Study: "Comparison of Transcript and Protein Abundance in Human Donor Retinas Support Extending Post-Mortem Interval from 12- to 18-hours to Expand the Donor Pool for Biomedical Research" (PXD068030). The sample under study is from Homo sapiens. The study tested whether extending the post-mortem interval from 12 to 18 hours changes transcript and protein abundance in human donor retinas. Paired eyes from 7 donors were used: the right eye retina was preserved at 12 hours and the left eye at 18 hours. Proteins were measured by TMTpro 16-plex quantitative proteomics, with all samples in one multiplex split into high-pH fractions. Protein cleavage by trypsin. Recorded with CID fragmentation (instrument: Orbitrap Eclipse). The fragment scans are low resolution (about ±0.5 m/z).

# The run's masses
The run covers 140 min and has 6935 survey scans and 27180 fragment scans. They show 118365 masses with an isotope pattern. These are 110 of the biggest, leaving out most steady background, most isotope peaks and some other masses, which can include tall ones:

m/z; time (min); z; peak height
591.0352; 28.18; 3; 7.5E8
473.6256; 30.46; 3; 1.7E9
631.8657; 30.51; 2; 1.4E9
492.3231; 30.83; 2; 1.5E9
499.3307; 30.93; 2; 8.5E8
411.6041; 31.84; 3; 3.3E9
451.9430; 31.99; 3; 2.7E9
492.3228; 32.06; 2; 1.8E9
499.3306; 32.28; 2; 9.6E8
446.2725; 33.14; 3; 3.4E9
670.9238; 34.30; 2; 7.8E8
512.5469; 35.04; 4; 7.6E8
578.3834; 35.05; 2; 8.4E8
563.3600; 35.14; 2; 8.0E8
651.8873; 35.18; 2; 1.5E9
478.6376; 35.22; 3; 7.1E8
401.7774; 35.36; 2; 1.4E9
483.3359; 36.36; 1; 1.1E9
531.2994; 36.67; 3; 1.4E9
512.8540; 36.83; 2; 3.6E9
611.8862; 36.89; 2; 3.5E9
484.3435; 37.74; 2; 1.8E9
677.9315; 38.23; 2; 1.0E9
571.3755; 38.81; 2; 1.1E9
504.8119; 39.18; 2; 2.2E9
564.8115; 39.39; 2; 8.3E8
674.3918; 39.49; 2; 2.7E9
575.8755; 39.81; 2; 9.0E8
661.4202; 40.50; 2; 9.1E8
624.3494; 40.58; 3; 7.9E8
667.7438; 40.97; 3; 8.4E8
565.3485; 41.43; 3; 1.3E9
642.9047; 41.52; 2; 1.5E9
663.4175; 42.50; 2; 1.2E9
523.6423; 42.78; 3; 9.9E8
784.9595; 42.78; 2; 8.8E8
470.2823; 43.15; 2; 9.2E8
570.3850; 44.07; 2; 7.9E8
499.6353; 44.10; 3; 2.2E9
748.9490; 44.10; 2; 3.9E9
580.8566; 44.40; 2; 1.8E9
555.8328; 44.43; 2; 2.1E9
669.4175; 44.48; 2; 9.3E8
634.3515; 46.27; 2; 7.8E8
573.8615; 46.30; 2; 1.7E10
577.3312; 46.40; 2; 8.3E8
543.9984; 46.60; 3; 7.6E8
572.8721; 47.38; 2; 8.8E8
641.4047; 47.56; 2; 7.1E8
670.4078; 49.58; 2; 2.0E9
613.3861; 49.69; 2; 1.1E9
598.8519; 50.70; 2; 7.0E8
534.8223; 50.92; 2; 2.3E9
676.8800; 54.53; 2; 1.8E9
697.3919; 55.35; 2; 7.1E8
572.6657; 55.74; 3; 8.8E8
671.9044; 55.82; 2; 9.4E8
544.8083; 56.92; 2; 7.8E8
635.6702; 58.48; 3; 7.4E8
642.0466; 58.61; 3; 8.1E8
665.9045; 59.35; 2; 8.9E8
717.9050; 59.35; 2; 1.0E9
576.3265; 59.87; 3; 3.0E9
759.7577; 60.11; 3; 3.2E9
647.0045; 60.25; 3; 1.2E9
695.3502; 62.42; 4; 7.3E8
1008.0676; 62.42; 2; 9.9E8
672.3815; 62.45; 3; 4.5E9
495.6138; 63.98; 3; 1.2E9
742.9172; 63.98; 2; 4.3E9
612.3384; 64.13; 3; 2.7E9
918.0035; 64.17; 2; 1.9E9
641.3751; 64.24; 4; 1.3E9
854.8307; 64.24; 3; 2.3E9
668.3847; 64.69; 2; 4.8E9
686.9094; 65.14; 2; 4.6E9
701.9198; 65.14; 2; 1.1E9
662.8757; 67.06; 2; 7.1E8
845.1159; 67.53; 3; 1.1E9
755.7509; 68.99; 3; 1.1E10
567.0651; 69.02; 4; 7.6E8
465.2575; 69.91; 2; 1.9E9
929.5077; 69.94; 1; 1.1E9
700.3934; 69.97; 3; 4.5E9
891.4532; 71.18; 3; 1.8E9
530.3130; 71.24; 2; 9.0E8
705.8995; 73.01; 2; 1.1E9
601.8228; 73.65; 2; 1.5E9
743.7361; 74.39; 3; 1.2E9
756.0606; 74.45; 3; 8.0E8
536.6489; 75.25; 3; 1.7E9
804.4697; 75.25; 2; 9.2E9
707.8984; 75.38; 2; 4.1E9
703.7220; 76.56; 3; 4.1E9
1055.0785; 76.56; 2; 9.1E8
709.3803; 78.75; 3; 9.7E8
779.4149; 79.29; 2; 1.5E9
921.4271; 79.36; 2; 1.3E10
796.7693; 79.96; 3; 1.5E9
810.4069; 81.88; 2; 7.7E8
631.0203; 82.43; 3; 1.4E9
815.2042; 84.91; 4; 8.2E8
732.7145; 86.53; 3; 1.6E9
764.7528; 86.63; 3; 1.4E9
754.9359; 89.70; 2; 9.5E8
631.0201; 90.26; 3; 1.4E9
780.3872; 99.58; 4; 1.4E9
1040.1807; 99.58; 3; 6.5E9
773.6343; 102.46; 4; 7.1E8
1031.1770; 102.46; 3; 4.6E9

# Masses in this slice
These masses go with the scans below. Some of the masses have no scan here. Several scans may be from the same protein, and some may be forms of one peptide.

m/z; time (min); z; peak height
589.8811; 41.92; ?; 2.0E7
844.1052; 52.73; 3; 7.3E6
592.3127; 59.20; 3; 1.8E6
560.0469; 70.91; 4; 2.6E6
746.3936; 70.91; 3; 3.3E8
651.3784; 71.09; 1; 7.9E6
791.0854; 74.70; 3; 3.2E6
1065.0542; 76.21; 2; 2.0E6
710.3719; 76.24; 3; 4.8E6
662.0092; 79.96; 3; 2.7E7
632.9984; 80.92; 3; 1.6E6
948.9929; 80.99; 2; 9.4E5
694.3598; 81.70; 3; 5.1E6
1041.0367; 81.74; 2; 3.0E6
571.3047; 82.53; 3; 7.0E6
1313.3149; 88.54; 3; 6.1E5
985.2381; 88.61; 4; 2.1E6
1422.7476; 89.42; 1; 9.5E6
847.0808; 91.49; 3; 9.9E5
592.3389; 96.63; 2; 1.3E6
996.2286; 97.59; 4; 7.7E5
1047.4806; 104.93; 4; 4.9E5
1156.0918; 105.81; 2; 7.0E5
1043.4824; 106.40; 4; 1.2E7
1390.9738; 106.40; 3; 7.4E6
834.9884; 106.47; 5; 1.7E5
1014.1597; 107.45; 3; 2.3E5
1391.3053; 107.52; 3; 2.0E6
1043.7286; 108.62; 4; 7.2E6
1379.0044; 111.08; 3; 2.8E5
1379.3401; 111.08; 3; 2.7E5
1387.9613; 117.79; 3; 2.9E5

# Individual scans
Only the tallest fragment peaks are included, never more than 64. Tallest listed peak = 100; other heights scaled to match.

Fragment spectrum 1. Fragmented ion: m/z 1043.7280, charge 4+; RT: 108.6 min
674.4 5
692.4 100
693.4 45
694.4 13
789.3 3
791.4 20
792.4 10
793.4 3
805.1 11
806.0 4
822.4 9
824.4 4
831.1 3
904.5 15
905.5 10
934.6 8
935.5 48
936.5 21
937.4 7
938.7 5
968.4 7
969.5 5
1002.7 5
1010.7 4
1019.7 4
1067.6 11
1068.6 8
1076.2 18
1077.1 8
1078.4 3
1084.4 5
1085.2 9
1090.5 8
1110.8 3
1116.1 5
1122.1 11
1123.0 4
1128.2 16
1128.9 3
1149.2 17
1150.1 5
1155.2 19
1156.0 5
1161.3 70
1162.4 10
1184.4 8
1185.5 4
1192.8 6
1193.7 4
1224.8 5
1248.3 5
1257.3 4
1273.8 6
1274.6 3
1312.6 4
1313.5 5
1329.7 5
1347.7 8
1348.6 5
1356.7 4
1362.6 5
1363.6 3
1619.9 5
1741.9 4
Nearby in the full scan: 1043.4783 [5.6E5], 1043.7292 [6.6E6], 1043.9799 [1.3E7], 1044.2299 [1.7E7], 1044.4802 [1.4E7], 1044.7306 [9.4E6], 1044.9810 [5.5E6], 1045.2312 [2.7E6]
Best match: (+304.21)-C(+57.02)VEELPEWNFDGSSTLQSEGSN(+0.98)SDMYLVPAAMFR
Confidence: possible
Runners-up: (+304.21)-C(+57.02)VEELPEWN(+0.98)FDGSSTLQSEGSNSDMYLVPAAMFR [unlikely]; (+304.21)-C(+57.02)VEELPEWNFDGSSTLQ(+0.98)SEGSNSDMYLVPAAMFR [unlikely]
Marked peaks (first sequence):
692.4: y6
791.4: y7
792.4: y7 iso1
805.1: b10^2+
822.4: b4
904.5: y8
905.5: y8 iso1
934.6: b13^2+
935.5: b5
936.5: b5 iso1
1002.7: y18^2+
1067.6: y9
1068.6: y9 iso1
1085.2: b16^2+
1149.2: b17^2+
1192.8: b18^2+
1257.3: b19^2+
1329.7: b8-H2O
1347.7: b8
1348.6: b8 iso1

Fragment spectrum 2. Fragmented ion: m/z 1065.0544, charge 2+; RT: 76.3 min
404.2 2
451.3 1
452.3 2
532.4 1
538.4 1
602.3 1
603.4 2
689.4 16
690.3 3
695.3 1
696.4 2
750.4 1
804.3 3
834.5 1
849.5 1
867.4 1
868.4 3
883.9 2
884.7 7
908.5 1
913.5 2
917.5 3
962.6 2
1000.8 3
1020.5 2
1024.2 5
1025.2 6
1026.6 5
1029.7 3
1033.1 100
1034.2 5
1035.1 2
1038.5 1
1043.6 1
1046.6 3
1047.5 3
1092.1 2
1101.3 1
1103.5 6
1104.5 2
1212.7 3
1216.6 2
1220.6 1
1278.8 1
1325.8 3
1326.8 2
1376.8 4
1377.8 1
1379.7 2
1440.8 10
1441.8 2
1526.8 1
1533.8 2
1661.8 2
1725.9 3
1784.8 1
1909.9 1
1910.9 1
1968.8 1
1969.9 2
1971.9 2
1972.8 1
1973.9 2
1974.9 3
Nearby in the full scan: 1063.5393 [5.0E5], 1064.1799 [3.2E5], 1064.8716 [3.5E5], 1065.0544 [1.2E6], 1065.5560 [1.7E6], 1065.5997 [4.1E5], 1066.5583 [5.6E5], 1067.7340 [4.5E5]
Best match: (+304.21)-VQAM(+15.99)YIWIDGTGEGLR
Confidence: confident
Runners-up: -
Marked peaks:
404.2: b1
689.4: y7
804.3: y8
917.5: y9
1026.6: b6
1103.5: y10
1104.5: y10 iso1
1212.7: b7
1325.8: b8
1326.8: b8 iso1
1440.8: b9
1441.8: b9 iso1
1725.9: y15

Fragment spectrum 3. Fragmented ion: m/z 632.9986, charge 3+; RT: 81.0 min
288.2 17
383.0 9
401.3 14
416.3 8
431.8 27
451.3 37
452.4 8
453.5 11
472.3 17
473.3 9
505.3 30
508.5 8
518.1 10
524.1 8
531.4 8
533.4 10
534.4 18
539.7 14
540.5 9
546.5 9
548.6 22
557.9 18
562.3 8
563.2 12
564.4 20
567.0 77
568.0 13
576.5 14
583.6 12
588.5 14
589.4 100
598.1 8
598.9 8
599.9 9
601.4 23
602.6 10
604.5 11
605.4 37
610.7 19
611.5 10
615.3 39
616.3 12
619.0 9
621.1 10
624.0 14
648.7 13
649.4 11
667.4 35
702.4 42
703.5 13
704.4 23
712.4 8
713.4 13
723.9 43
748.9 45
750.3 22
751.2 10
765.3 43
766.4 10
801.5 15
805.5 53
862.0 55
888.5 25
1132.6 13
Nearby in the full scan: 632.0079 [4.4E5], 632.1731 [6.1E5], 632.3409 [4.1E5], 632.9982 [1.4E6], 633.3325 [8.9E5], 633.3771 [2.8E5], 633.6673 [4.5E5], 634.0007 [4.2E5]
Best match: (+304.21)-ANC(+57.02)DPFSVTEALIR
Confidence: confident
Runners-up: -
Marked peaks:
288.2: y2
401.3: y3
472.3: y4
567.0: y10^2+
589.4: b8-H2O^2+
598.1: b8^2+
601.4: y5
702.4: y6
703.5: y6 iso1
704.4: y12^2+ or b10-H2O^2+
713.4: b10^2+
748.9: b11^2+
765.3: b4
766.4: b4 iso1
801.5: y7
805.5: b12^2+
862.0: b13^2+
888.5: y8
1132.6: y10

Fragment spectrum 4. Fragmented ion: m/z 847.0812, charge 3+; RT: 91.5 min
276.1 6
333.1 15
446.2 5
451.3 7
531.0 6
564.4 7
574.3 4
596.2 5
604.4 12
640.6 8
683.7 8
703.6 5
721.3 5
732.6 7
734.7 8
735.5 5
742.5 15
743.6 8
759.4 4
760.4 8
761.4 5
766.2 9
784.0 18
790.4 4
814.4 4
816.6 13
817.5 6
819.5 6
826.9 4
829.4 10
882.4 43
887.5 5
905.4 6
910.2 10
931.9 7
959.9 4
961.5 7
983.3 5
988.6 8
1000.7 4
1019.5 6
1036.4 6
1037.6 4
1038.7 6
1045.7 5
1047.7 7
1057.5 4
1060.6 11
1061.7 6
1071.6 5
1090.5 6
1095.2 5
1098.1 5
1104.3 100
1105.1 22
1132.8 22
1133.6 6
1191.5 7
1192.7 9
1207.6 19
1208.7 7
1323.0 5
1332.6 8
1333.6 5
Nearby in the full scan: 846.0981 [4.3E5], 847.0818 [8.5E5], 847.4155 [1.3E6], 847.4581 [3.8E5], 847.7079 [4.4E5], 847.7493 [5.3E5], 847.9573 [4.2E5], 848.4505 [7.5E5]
Best match: (+304.21)-IAGTNAEVM(+15.99)PAQWEFQIGPC(+57.02)
Confidence: probable
Runners-up: -
Marked peaks:
276.1: y2
333.1: y3
446.2: y4
574.3: y5
604.4: b9^2+
721.3: y6
910.2: b14^2+
961.5: b7
1036.4: y8
1037.6: y8 iso1
1047.7: b16^2+
1060.6: b8
1061.7: b8 iso1
1104.3: b17^2+
1132.8: b18^2+
1207.6: b9
1208.7: b9 iso1
1332.6: y11
1333.6: y11 iso1

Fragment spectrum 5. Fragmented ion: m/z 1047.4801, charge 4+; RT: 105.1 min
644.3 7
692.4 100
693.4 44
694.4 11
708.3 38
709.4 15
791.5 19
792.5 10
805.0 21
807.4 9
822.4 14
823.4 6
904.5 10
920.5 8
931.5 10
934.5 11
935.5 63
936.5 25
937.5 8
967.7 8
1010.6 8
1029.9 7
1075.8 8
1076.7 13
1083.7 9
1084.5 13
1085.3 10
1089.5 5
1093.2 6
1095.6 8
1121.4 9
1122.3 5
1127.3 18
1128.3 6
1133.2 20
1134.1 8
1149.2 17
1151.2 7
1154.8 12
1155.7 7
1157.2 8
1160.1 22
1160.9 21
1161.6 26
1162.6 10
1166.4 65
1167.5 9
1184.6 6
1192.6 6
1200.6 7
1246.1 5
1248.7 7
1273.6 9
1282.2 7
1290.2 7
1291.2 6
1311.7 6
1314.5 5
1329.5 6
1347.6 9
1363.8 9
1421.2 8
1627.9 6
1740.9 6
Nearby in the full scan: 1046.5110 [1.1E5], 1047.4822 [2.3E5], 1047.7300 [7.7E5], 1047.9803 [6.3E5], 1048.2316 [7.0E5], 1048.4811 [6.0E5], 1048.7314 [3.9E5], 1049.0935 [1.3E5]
Best match: (+304.21)-C(+57.02)VEELPEWNFDGSSTLQSEGSNSDMYLVPAAM(+15.99)FR
Confidence: likely
Runners-up: (+304.21)-C(+57.02)VEELPEWNFDGSSTLQSEGSNSDM(+15.99)YLVPAAMFR [unlikely]
Marked peaks (first sequence):
708.3: y6
709.4: y6 iso1
805.0: b10^2+
807.4: y7
822.4: b4
823.4: b4 iso1
920.5: y8
934.5: b13^2+
935.5: b5
936.5: b5 iso1
1083.7: y9
1149.2: b17^2+
1161.6: b7
1162.6: b7 iso1
1192.6: b18^2+
1290.2: y24^2+
1311.7: y11-H2O
1347.6: b8
1363.8: y25^2+

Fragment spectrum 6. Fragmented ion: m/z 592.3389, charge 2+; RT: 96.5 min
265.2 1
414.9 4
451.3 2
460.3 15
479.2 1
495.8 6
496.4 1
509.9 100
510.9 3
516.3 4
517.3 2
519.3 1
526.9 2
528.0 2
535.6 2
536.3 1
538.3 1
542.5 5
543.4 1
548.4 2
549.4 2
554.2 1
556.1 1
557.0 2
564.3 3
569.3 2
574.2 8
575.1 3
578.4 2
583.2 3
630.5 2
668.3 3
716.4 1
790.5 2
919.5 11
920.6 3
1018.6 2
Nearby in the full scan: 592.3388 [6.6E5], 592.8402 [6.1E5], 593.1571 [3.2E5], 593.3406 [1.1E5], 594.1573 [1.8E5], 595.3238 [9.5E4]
Best match: (+304.21)-LVLC(+57.02)EVF
Confidence: probable
Runners-up: -
Marked peaks:
265.2: y2
517.3: b2
630.5: b3
790.5: b4
919.5: b5
920.6: b5 iso1
1018.6: b6

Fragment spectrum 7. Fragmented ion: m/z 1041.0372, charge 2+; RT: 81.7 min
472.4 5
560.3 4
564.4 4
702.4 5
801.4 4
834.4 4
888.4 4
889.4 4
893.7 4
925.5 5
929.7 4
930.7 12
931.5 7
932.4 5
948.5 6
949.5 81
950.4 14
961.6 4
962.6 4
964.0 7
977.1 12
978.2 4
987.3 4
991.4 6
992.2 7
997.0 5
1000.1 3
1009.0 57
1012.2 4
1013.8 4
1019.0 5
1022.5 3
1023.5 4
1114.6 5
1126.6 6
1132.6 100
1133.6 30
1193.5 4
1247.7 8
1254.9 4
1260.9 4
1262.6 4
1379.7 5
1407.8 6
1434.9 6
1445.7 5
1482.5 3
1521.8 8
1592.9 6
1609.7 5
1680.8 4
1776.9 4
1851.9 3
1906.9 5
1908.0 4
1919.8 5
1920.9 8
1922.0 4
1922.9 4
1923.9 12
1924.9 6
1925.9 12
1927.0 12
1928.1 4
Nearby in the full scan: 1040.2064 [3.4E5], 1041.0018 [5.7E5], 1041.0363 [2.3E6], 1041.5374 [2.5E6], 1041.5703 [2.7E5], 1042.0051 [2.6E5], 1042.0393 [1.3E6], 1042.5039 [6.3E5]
Against scan 3, the neutral mass is about 184.09 Da heavier. Recurring here: scan 3's y4, y6, y7 and y10. Moved by the same mass: that scan's b4 to 949.5 (b6 here).
Best match: (+304.21)-PSANC(+57.02)DPFSVTEALIR
Confidence: confident
Runners-up: -
Marked peaks:
472.4: y4
560.3: b3
702.4: y6
801.4: y7
834.4: b5
949.5: b6
950.4: b6 iso1
1114.6: y10-H2O
1132.6: y10
1133.6: y10 iso1
1193.5: b8
1247.7: y11
1262.6: b9-H2O
1379.7: b10
1407.8: y12
1521.8: y13
1609.7: b12
1680.8: b13
1776.9: b14-NH3
1906.9: b15
1908.0: b15 iso1

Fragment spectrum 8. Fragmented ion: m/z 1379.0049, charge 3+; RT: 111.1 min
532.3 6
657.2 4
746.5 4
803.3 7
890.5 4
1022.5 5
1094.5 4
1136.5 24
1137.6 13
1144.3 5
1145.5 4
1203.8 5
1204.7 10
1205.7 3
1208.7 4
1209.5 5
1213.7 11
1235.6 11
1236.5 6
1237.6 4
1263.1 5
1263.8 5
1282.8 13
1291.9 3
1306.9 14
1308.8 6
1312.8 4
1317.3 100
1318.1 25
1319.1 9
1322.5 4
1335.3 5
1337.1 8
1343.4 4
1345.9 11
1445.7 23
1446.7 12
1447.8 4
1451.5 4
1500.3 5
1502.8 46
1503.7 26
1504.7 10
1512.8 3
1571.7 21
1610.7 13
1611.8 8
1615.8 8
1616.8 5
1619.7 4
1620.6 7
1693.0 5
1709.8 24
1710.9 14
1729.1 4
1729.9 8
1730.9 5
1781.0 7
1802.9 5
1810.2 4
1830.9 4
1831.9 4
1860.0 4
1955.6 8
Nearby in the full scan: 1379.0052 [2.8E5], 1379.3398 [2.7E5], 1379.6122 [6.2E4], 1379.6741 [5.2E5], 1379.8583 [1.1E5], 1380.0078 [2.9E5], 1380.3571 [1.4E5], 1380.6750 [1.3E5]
Best match: (+304.21)-LNVDSNEQGSYVVAM(+15.99)ETFTNLGPIVDMC(+57.02)VVDLER
Confidence: probable
Runners-up: -
Marked peaks:
746.5: b4
890.5: y7
1136.5: y9
1137.6: y9 iso1
1203.8: b19^2+
1204.7: b8 or y21-H2O^2+
1213.7: y21^2+
1235.6: y10
1236.5: y10 iso1
1263.1: y22^2+
1312.8: y23^2+
1317.3: b21^2+
1345.9: b22^2+
1445.7: y12
1446.7: y12 iso1
1500.3: b25^2+
1502.8: y13
1503.7: y13 iso1
1610.7: b12
1611.8: b12 iso1
1615.8: y14
1616.8: y14 iso1
1709.8: b13
1710.9: b13 iso1
1729.9: y15
1730.9: y15 iso1
1781.0: b14
1830.9: y16
1831.9: y16 iso1

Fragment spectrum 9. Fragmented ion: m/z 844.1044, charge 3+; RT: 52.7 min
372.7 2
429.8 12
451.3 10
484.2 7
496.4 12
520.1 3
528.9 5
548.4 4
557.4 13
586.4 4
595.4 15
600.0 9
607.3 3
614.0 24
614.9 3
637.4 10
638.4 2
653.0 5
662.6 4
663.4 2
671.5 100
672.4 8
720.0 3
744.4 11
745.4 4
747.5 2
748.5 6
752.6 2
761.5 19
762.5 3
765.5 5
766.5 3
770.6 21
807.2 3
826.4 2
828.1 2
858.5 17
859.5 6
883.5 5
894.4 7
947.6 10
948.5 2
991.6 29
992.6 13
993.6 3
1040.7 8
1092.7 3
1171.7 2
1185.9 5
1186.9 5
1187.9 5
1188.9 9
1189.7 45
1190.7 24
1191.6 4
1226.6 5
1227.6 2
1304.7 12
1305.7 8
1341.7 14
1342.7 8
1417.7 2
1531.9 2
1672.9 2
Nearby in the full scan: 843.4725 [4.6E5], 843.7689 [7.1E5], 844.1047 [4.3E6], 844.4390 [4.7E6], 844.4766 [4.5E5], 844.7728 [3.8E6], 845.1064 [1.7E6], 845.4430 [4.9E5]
Best match: (+304.21)-AC(+57.02)AHNPTGIDPTPEQWK(+304.21)
Confidence: confident
Runners-up: -
Marked peaks:
372.7: b4^2+
429.8: b5^2+
451.3: y1
496.4: y5^2+
528.9: b7^2+
548.4: b8-H2O^2+
557.4: b8^2+
595.4: y7^2+
607.3: b3
614.0: b9^2+
637.4: y2
638.4: y2 iso1
653.0: y8^2+
671.5: b10^2+
720.0: b11^2+
744.4: b4
745.4: b4 iso1
747.5: y3-H2O
748.5: y3-NH3
761.5: b12-H2O^2+
765.5: y3
766.5: y3 iso1
770.6: b12^2+
828.1: y12-H2O^2+
858.5: b5
859.5: b5 iso1
883.5: b14^2+
947.6: b15^2+
991.6: y5
992.6: y5 iso1
1040.7: b16^2+
1092.7: y6
1171.7: y7-H2O
1189.7: y7
1190.7: y7 iso1
1226.6: b9
1227.6: b9 iso1
1304.7: y8
1305.7: y8 iso1
1341.7: b10
1342.7: b10 iso1
1417.7: y9
1672.9: y12

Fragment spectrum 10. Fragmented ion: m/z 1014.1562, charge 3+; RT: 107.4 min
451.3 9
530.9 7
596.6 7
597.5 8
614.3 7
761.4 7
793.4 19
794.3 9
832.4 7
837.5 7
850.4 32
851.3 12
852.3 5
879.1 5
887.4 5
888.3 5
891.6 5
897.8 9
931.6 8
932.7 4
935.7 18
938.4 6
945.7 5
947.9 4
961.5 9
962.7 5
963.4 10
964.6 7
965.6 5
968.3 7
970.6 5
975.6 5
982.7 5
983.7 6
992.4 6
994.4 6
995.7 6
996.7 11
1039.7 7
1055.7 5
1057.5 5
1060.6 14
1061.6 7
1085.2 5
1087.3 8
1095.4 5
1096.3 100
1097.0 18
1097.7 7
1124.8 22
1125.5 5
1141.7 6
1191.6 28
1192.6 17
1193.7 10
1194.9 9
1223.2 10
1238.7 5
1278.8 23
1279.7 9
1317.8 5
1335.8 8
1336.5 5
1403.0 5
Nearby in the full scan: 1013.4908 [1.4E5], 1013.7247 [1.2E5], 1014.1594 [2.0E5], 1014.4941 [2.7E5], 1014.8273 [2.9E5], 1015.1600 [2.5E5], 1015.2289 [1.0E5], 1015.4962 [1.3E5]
Best match: (+304.21)-IAGTNAEVMPAQWEFQIGPC(+57.02)EGISM
Confidence: probable
Runners-up: -
Marked peaks:
761.4: b5
793.4: y7
794.3: y7 iso1
837.5: b13^2+
850.4: y8
851.3: y8 iso1
961.5: b7
963.4: y9
964.6: y9 iso1
975.6: b15^2+
1039.7: b16^2+
1060.6: b8
1061.6: b8 iso1
1096.3: b17^2+
1124.8: b18^2+
1191.6: b9
1192.6: b9 iso1
1238.7: y11
1317.8: b21^2+

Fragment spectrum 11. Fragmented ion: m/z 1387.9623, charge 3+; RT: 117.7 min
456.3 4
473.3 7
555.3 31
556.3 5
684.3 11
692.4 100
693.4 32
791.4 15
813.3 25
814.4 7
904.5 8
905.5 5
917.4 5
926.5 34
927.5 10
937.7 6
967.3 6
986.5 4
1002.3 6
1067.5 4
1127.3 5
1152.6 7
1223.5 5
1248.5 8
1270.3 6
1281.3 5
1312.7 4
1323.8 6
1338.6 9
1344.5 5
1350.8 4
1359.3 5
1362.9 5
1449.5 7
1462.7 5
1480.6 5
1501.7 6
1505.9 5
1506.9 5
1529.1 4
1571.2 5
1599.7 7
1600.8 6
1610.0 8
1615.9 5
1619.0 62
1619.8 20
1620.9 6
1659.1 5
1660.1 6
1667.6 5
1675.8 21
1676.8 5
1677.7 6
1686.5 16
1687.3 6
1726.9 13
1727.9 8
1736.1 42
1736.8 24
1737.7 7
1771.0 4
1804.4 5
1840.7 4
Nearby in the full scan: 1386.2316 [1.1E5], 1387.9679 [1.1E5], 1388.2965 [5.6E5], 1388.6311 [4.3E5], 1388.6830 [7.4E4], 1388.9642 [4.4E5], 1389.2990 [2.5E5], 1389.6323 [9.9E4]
Best match: (+304.21)-C(+47.98)VEELPEWNFDGSSTLQSEGSNSDMYLVPAAMFR
Confidence: possible
Runners-up: -
Marked peaks:
456.3: b1
555.3: b2
556.3: b2 iso1
684.3: b3
692.4: y6
693.4: y6 iso1
791.4: y7
813.3: b4
814.4: b4 iso1
904.5: y8
905.5: y8 iso1
926.5: b5
927.5: b5 iso1
1067.5: y9
1281.3: b20^2+
1338.6: b8
1505.9: y27^2+
1599.7: b10
1600.8: b10 iso1
1619.0: y29^2+
1686.5: b27^2+
1726.9: b28-H2O^2+
1736.1: b28^2+
1804.4: y32^2+
1840.7: b13-H2O

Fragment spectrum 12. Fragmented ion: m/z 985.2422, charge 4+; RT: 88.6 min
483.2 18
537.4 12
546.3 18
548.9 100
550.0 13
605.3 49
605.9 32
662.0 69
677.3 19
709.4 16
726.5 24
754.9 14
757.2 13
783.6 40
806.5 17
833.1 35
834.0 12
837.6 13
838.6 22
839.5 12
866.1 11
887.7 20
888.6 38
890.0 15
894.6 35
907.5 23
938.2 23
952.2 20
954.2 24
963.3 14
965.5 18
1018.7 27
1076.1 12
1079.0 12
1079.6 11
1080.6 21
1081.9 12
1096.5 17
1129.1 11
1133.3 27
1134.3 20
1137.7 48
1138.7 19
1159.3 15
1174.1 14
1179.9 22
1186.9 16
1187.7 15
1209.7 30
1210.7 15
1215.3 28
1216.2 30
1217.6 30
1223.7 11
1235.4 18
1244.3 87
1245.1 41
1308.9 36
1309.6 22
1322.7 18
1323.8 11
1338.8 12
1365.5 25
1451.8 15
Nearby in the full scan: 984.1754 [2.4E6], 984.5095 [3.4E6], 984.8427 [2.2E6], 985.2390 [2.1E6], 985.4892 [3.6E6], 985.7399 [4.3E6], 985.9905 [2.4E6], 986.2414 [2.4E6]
Best match: (+304.21)-QIYQQMLLEGGVNQEDGPDQQQNLTEQFLNR
Confidence: confident
Runners-up: -
Marked peaks:
546.3: b2
548.9: b6^2+ or y4
662.0: b8^2+
677.3: y5
709.4: b3
783.6: b11^2+
806.5: y6
833.1: b12^2+
837.6: b4
866.1: y14^2+
894.6: y15^2+
907.5: y7
952.2: y16^2+
965.5: b5
1018.7: b15^2+
1076.1: b16^2+
1079.6: b6-NH3
1080.6: y18^2+
1096.5: b6
1137.7: y19^2+
1209.7: b7
1244.3: y22^2+
1308.9: y23^2+
1322.7: b8
1323.8: b8 iso1
1338.8: b21^2+
1365.5: y24^2+
1451.8: b9

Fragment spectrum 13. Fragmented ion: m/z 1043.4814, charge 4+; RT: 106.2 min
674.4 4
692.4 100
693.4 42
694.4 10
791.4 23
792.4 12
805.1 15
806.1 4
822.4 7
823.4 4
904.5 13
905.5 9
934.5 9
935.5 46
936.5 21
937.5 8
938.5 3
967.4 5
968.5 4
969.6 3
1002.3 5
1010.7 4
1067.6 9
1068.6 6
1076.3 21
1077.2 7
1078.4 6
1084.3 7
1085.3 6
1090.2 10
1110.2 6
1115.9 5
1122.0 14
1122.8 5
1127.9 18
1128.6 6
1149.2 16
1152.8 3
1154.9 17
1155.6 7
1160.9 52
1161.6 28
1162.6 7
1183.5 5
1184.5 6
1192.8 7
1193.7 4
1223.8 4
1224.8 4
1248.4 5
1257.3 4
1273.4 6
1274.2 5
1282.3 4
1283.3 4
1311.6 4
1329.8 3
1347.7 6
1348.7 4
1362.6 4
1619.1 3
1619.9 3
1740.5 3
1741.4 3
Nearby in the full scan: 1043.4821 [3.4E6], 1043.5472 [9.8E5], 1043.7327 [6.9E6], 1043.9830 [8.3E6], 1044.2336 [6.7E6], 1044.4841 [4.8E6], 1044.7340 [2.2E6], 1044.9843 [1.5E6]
Best match: (+304.21)-C(+57.02)VEELPEWNFDGSSTLQSEGSNSDMYLVPAAMFR
Confidence: probable
Runners-up: -
Marked peaks:
692.4: y6
791.4: y7
792.4: y7 iso1
805.1: b10^2+
822.4: b4
823.4: b4 iso1
904.5: y8
905.5: y8 iso1
934.5: b13^2+
935.5: b5
936.5: b5 iso1
1067.6: y9
1068.6: y9 iso1
1149.2: b17^2+
1152.8: y21^2+
1161.6: b7
1162.6: b7 iso1
1224.8: y23^2+
1347.7: b8
1348.7: b8 iso1

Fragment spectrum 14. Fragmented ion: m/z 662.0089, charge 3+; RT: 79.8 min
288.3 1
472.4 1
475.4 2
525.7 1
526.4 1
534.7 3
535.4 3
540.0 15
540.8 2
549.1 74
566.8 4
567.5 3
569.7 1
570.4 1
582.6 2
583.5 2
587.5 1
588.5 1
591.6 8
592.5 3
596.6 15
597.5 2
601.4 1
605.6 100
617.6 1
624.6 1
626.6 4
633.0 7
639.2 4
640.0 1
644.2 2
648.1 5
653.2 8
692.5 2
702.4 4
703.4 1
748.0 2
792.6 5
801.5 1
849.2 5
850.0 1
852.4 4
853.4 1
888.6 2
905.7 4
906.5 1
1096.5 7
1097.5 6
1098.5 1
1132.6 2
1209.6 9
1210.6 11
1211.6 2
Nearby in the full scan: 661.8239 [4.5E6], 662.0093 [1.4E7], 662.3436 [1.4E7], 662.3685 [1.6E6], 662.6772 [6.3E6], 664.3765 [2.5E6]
Against scan 3, the neutral mass is about 87.03 Da heavier. Shared peaks include that scan's y6, y7, y8 and y10^2+. Shifted by that mass, divided by the ion's charge: that scan's b4 to 852.4 (b5 here), b11^2+ to 792.6 (b12^2+ here), b12^2+ to 849.2 (b13^2+ here), b13^2+ to 905.7 (b14^2+ here).
Best match: (+304.21)-SANC(+57.02)DPFSVTEALIR
Confidence: confident
Runners-up: -
Marked peaks:
540.0: b7-H2O^2+
549.1: b7^2+
566.8: y10^2+
633.0: b9-H2O^2+
702.4: y6
703.4: y6 iso1
792.6: b12^2+
801.5: y7
849.2: b13^2+
852.4: b5
853.4: b5 iso1
888.6: y8
905.7: b14^2+
1096.5: b7

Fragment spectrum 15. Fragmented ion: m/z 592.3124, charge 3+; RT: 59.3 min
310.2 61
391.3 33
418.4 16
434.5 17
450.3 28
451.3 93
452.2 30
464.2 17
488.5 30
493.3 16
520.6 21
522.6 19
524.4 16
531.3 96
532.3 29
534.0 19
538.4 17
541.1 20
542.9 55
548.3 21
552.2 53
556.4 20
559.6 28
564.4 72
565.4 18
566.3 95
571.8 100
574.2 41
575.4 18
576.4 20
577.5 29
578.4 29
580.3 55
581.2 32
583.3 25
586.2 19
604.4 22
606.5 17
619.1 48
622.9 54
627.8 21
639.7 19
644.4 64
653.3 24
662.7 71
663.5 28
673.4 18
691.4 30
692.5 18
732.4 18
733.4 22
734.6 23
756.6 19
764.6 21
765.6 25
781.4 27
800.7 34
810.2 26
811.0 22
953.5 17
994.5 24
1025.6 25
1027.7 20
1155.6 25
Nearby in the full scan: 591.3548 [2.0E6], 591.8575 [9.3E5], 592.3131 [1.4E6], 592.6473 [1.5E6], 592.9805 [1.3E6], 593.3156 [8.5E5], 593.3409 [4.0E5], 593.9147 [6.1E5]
Best match: (+304.21)-EGISMGDHLWVAR
Confidence: confident
Runners-up: -
Marked peaks:
391.3: y6^2+
531.3: y4
532.3: y4 iso1
542.9: y9^2+
566.3: b8^2+
576.4: a3
604.4: b3
622.9: b9^2+
644.4: y5
673.4: b4-H2O
691.4: b4
692.5: b4 iso1
756.6: b11-H2O^2+
765.6: b11^2+
781.4: y6
800.7: b12^2+
953.5: y8
994.5: b7

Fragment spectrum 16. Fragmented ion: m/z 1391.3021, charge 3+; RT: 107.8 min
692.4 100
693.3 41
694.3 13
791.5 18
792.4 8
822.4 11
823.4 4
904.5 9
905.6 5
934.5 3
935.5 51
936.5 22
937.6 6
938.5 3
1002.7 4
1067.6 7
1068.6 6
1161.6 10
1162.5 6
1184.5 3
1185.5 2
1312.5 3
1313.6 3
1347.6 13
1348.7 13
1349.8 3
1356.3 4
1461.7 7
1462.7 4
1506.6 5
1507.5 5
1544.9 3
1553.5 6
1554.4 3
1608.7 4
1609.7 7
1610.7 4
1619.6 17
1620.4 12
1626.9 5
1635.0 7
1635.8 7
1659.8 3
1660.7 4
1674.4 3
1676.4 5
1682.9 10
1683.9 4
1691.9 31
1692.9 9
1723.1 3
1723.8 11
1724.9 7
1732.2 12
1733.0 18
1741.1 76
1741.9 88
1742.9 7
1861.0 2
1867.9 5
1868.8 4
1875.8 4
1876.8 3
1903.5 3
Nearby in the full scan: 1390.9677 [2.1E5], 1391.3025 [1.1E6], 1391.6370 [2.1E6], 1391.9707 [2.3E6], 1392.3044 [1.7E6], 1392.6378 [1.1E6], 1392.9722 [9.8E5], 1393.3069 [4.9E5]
Relative to scan 13, this peptide measures about 0.99 Da heavier. Recurring here: scan 13's b4, b5, b7, b8, y6, y7, y8 and y9.
Best match: (+304.21)-C(+57.02)VEELPEWNFDGSSTLQSEGSN(+0.98)SDMYLVPAAMFR
Confidence: probable
Runners-up: -
Marked peaks:
692.4: y6
791.5: y7
792.4: y7 iso1
822.4: b4
823.4: b4 iso1
904.5: y8
905.6: y8 iso1
935.5: b5
936.5: b5 iso1
1002.7: y18^2+
1067.6: y9
1068.6: y9 iso1
1161.6: b7
1162.5: b7 iso1
1347.6: b8
1348.7: b8 iso1
1356.3: y25^2+
1461.7: b9
1462.7: b9 iso1
1608.7: b10
1619.6: y29^2+
1659.8: y15
1660.7: y15 iso1
1723.8: b11
1724.9: b11 iso1
1741.1: b28^2+
1867.9: b13
1868.8: b13 iso1
1875.8: y17
1876.8: y17 iso1

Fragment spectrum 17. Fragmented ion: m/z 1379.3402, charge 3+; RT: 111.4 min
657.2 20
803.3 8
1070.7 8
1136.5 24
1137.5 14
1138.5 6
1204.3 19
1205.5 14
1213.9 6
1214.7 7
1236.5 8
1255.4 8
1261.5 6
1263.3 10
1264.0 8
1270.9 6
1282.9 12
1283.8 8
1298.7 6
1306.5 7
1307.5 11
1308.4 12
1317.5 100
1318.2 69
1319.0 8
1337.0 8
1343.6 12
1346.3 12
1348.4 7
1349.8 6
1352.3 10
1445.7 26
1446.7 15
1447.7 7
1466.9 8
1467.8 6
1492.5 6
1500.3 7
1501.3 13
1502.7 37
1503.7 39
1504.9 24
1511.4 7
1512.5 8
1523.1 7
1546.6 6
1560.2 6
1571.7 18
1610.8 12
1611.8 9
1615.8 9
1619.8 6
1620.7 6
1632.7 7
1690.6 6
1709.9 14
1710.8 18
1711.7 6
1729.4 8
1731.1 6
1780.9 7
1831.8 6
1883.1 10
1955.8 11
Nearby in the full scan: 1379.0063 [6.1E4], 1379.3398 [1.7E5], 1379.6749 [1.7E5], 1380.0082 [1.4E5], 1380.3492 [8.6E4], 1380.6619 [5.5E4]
Best match: (+304.21)-LNVDSNEQGSYVVAM(+15.99)ETFTNLGPIVDMC(+57.02)VVDLER isolated at M+1
Confidence: probable
Runners-up: -
Marked peaks:
1070.7: b17-H2O^2+
1136.5: y9
1137.5: y9 iso1
1261.5: b9
1263.3: y22^2+
1317.5: b21^2+
1445.7: y12
1446.7: y12 iso1
1500.3: b25^2+
1502.7: y13
1503.7: y13 iso1
1610.8: b12
1611.8: b12 iso1
1615.8: y14
1709.9: b13
1710.8: b13 iso1
1780.9: b14

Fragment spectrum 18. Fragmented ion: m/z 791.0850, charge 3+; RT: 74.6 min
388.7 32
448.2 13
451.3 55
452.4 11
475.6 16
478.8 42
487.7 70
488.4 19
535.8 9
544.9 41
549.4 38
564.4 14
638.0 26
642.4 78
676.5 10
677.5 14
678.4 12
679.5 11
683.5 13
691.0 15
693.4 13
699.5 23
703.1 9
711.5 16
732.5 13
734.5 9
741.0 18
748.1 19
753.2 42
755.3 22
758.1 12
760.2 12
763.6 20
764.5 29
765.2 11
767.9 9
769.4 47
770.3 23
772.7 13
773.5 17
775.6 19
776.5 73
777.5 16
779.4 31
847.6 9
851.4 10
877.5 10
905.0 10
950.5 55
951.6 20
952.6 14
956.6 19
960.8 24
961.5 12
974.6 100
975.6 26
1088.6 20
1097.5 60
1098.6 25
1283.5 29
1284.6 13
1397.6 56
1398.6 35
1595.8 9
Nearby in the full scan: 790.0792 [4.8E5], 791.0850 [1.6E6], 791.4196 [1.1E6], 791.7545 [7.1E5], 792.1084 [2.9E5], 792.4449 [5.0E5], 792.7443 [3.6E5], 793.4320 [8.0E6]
Best match: (+304.21)-TDNSEVFWNPTPDIK(+304.21)
Confidence: confident
Runners-up: -
Marked peaks:
388.7: y4^2+
451.3: y1
452.4: y1 iso1
487.7: y6^2+
535.8: y7-H2O^2+
544.9: y7^2+
549.4: b7^2+
564.4: y2
638.0: y8^2+
642.4: b8^2+
699.5: b9^2+
711.5: y9^2+
748.1: b10^2+
776.5: y4
777.5: y4 iso1
851.4: b5
877.5: y5
950.5: b6
951.6: b6 iso1
956.6: y6-H2O
974.6: y6
975.6: y6 iso1
1088.6: y7
1097.5: b7
1098.6: b7 iso1
1283.5: b8
1284.6: b8 iso1
1397.6: b9
1398.6: b9 iso1
1595.8: b11

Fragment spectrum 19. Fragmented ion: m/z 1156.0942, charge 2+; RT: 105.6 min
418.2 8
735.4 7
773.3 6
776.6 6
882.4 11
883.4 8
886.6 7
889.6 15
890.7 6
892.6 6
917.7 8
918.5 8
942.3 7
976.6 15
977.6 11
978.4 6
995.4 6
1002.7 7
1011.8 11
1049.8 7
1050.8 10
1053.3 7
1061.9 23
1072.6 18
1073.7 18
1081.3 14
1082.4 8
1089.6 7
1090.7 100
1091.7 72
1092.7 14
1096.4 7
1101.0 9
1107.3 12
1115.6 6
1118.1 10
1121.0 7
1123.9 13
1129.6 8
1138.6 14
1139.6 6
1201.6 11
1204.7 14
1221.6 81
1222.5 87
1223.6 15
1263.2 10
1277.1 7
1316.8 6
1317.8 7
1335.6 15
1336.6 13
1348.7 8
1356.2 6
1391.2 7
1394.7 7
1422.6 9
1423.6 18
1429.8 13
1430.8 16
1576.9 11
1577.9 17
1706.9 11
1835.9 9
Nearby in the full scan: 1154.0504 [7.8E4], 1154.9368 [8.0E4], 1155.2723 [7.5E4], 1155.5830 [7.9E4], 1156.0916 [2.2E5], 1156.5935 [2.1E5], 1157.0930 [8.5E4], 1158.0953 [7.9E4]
Best match: (+304.21)-IVASTLSNPELFEEWTGN
Confidence: probable
Runners-up: -
Marked peaks:
418.2: b1
735.4: y6
776.6: b5
882.4: y7
889.6: b6
890.7: b6 iso1
976.6: b7
977.6: b7 iso1
995.4: y8
1072.6: b8-H2O
1073.7: b8-NH3
1090.7: b8
1091.7: b8 iso1
1221.6: y10
1316.8: b10
1335.6: y11
1336.6: y11 iso1
1422.6: y12
1429.8: b11
1576.9: b12

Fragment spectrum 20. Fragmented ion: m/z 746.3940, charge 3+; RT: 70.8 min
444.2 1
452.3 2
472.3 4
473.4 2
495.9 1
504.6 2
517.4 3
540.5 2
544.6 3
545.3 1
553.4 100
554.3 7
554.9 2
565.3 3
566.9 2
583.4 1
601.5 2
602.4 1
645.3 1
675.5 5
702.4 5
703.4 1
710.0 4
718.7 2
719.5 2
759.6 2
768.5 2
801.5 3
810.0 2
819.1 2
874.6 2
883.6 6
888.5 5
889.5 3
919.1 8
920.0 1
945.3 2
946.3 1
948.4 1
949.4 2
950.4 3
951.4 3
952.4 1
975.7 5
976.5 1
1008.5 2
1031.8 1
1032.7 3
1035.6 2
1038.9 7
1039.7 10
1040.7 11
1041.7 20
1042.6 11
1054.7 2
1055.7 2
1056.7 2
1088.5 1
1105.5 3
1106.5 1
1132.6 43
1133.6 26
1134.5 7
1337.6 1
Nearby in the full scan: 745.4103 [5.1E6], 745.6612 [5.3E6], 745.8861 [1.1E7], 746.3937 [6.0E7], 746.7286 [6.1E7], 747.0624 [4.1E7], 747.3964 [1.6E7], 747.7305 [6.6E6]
Relative to scan 7, the neutral mass is about 156.10 Da heavier. The peaks in common include scan 7's y4, y6, y7 and y10. Moved by the same mass: scan 7's b6 to 1105.5 (b7 here).
Best match: (+304.21)-RPSANC(+57.02)DPFSVTEALIR
Confidence: confident
Runners-up: -
Marked peaks:
472.3: y4
473.4: y4 iso1
553.4: b7^2+
601.5: y5
675.5: b9^2+
702.4: y6
703.4: y6 iso1
710.0: b10-H2O^2+
768.5: b11^2+
801.5: y7
874.6: b13-H2O^2+
883.6: b13^2+
888.5: y8
889.5: y8 iso1
919.1: b14^2+
975.7: b15^2+
1035.6: y9
1105.5: b7
1106.5: b7 iso1
1132.6: y10
1133.6: y10 iso1

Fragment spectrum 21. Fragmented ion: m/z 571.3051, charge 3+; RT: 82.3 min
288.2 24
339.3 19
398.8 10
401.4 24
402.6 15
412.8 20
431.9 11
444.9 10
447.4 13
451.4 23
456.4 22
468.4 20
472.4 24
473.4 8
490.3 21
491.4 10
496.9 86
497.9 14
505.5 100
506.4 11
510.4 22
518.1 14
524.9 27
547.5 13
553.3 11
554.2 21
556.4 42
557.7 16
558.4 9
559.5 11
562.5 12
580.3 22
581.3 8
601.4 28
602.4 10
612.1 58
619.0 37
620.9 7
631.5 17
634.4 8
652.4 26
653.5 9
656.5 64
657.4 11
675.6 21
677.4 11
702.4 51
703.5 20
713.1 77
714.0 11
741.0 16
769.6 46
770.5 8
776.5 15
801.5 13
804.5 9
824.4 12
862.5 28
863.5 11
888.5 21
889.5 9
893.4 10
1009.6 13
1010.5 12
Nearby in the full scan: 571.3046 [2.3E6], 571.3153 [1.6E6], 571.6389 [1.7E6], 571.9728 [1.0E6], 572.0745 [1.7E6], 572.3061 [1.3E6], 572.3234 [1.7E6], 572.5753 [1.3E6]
Compared with scan 3, the neutral mass is about 185.08 Da lighter. Recurring here: scan 3's y2, y3, y4, y5, y6, y7 and y8. Shifted by that mass, divided by the ion's charge: that scan's b4 to 580.3 (b2 here), b8^2+ to 505.5 (b6^2+ here), b10^2+ to 620.9 (b8^2+ here), b11^2+ to 656.5 (b9^2+ here), b12^2+ to 713.1 (b10^2+ here).
Best match: (+304.21)-C(+57.02)DPFSVTEALIR
Confidence: confident
Runners-up: -
Marked peaks:
288.2: y2
401.4: y3
444.9: y8^2+
472.4: y4
473.4: y4 iso1
496.9: b6-H2O^2+
505.5: b6^2+
547.5: b7-H2O^2+
556.4: b7^2+
580.3: b2
581.3: b2 iso1
601.4: y5
602.4: y5 iso1
612.1: b8-H2O^2+
620.9: b8^2+
656.5: b9^2+
677.4: b3
702.4: y6
703.5: y6 iso1
713.1: b10^2+
769.6: b11^2+
801.5: y7
824.4: b4
888.5: y8
889.5: y8 iso1
893.4: b5-H2O

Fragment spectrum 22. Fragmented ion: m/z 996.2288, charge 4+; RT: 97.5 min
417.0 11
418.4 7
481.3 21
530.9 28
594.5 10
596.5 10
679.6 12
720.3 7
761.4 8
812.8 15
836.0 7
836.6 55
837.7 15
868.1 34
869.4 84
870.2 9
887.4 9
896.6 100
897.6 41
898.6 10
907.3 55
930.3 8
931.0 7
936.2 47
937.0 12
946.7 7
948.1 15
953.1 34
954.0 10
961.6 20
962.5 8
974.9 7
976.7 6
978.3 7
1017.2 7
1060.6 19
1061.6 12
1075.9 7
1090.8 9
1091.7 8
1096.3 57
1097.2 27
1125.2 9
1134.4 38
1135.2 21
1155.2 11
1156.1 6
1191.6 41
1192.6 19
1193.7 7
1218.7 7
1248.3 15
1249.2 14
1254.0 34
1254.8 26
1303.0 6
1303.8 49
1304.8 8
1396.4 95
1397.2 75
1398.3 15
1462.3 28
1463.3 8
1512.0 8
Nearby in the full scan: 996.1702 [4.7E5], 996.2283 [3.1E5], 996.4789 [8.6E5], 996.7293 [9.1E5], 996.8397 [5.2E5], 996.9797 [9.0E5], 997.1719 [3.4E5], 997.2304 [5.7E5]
Against scan 10, the neutral mass is about 941.44 Da heavier. Recurring here: that scan's b5, b7, b8, b9 and b17^2+.
Best match: (+304.21)-IAGTNAEVMPAQWEFQIGPC(+47.98)EGISM(+15.99)GDHLWVAR
Confidence: likely
Runners-up: -
Marked peaks:
418.4: b1
481.3: b7^2+
594.5: y10^2+
596.5: b9^2+
679.6: y12^2+
761.4: b5
868.1: y15^2+
887.4: y16-H2O^2+
896.6: y16^2+ or y7
953.1: y17^2+
961.6: b7
962.5: b7 iso1
974.9: y25^3+
1017.2: y18^2+
1060.6: b8
1061.6: b8 iso1
1090.8: y19^2+
1096.3: b17^2+
1155.2: y20^2+
1191.6: b9
1192.6: b9 iso1
1248.3: y21^2+
1303.0: y22-H2O^2+
1396.4: y24^2+

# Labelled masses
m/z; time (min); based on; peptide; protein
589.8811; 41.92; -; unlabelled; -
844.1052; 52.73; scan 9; (+304.21)-AC(+57.02)AHNPTGIDPTPEQWK(+304.21); GOT1
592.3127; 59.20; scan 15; (+304.21)-EGISMGDHLWVAR; GLUL
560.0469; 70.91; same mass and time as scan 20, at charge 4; (+304.21)-RPSANC(+57.02)DPFSVTEALIR; GLUL
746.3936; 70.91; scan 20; (+304.21)-RPSANC(+57.02)DPFSVTEALIR; GLUL
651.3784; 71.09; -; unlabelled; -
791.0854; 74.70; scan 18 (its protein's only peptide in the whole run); (+304.21)-TDNSEVFWNPTPDIK(+304.21); OSBPL8 (rests on one peptide)
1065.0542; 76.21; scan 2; (+304.21)-VQAM(+15.99)YIWIDGTGEGLR; GLUL
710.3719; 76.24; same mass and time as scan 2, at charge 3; (+304.21)-VQAM(+15.99)YIWIDGTGEGLR; GLUL
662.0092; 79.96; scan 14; (+304.21)-SANC(+57.02)DPFSVTEALIR; GLUL
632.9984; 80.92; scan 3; (+304.21)-ANC(+57.02)DPFSVTEALIR; GLUL
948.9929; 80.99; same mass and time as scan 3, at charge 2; (+304.21)-ANC(+57.02)DPFSVTEALIR; GLUL
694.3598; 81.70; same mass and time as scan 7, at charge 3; (+304.21)-PSANC(+57.02)DPFSVTEALIR; GLUL
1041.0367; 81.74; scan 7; (+304.21)-PSANC(+57.02)DPFSVTEALIR; GLUL
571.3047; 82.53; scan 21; (+304.21)-C(+57.02)DPFSVTEALIR; GLUL
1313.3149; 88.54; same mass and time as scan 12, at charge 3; (+304.21)-QIYQQMLLEGGVNQEDGPDQQQNLTEQFLNR; WDR47
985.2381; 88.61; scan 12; (+304.21)-QIYQQMLLEGGVNQEDGPDQQQNLTEQFLNR; WDR47
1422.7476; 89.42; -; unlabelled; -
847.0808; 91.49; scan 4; (+304.21)-IAGTNAEVM(+15.99)PAQWEFQIGPC(+57.02); GLUL
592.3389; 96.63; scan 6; (+304.21)-LVLC(+57.02)EVF; GLUL
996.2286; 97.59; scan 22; (+304.21)-IAGTNAEVMPAQWEFQIGPC(+47.98)EGISM(+15.99)GDHLWVAR (uncertain); GLUL, if the peptide is right
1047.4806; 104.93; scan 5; (+304.21)-C(+57.02)VEELPEWNFDGSSTLQSEGSNSDMYLVPAAM(+15.99)FR (site uncertain); GLUL
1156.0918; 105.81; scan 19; (+304.21)-IVASTLSNPELFEEWTGN; GOT1
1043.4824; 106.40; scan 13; (+304.21)-C(+57.02)VEELPEWNFDGSSTLQSEGSNSDMYLVPAAMFR; GLUL
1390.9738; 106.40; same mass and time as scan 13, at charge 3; (+304.21)-C(+57.02)VEELPEWNFDGSSTLQSEGSNSDMYLVPAAMFR; GLUL
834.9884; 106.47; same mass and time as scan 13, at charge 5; (+304.21)-C(+57.02)VEELPEWNFDGSSTLQSEGSNSDMYLVPAAMFR; GLUL
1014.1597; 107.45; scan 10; (+304.21)-IAGTNAEVMPAQWEFQIGPC(+57.02)EGISM; GLUL
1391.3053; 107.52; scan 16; (+304.21)-C(+57.02)VEELPEWNFDGSSTLQSEGSN(+0.98)SDMYLVPAAMFR; GLUL
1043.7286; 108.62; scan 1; (+304.21)-C(+57.02)VEELPEWNFDGSSTLQSEGSN(+0.98)SDMYLVPAAMFR (only a guess); GLUL, if the peptide is right
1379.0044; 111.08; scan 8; (+304.21)-LNVDSNEQGSYVVAM(+15.99)ETFTNLGPIVDMC(+57.02)VVDLER; DDB1
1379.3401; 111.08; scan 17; (+304.21)-LNVDSNEQGSYVVAM(+15.99)ETFTNLGPIVDMC(+57.02)VVDLER isolated at M+1; DDB1
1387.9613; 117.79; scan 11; (+304.21)-C(+47.98)VEELPEWNFDGSSTLQSEGSNSDMYLVPAAMFR (only a guess); GLUL, if the peptide is right

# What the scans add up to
- Scans 2, 3, 4, 5, 6, 7, 10, 13, 14, 15, 16, 20 and 21: 11 peptides of Glutamine synthetase (GLUL, P15104). These scans cover residues 26-41, 53-86, 96-102, 190-222 and 341-357 of its 373 residues. Scans 1, 11 and 22 may belong here too.
- Scans 9 and 19: 2 peptides of Aspartate aminotransferase, cytoplasmic (GOT1, P17174). These scans cover residues 191-207 and 306-323 of its 413 residues.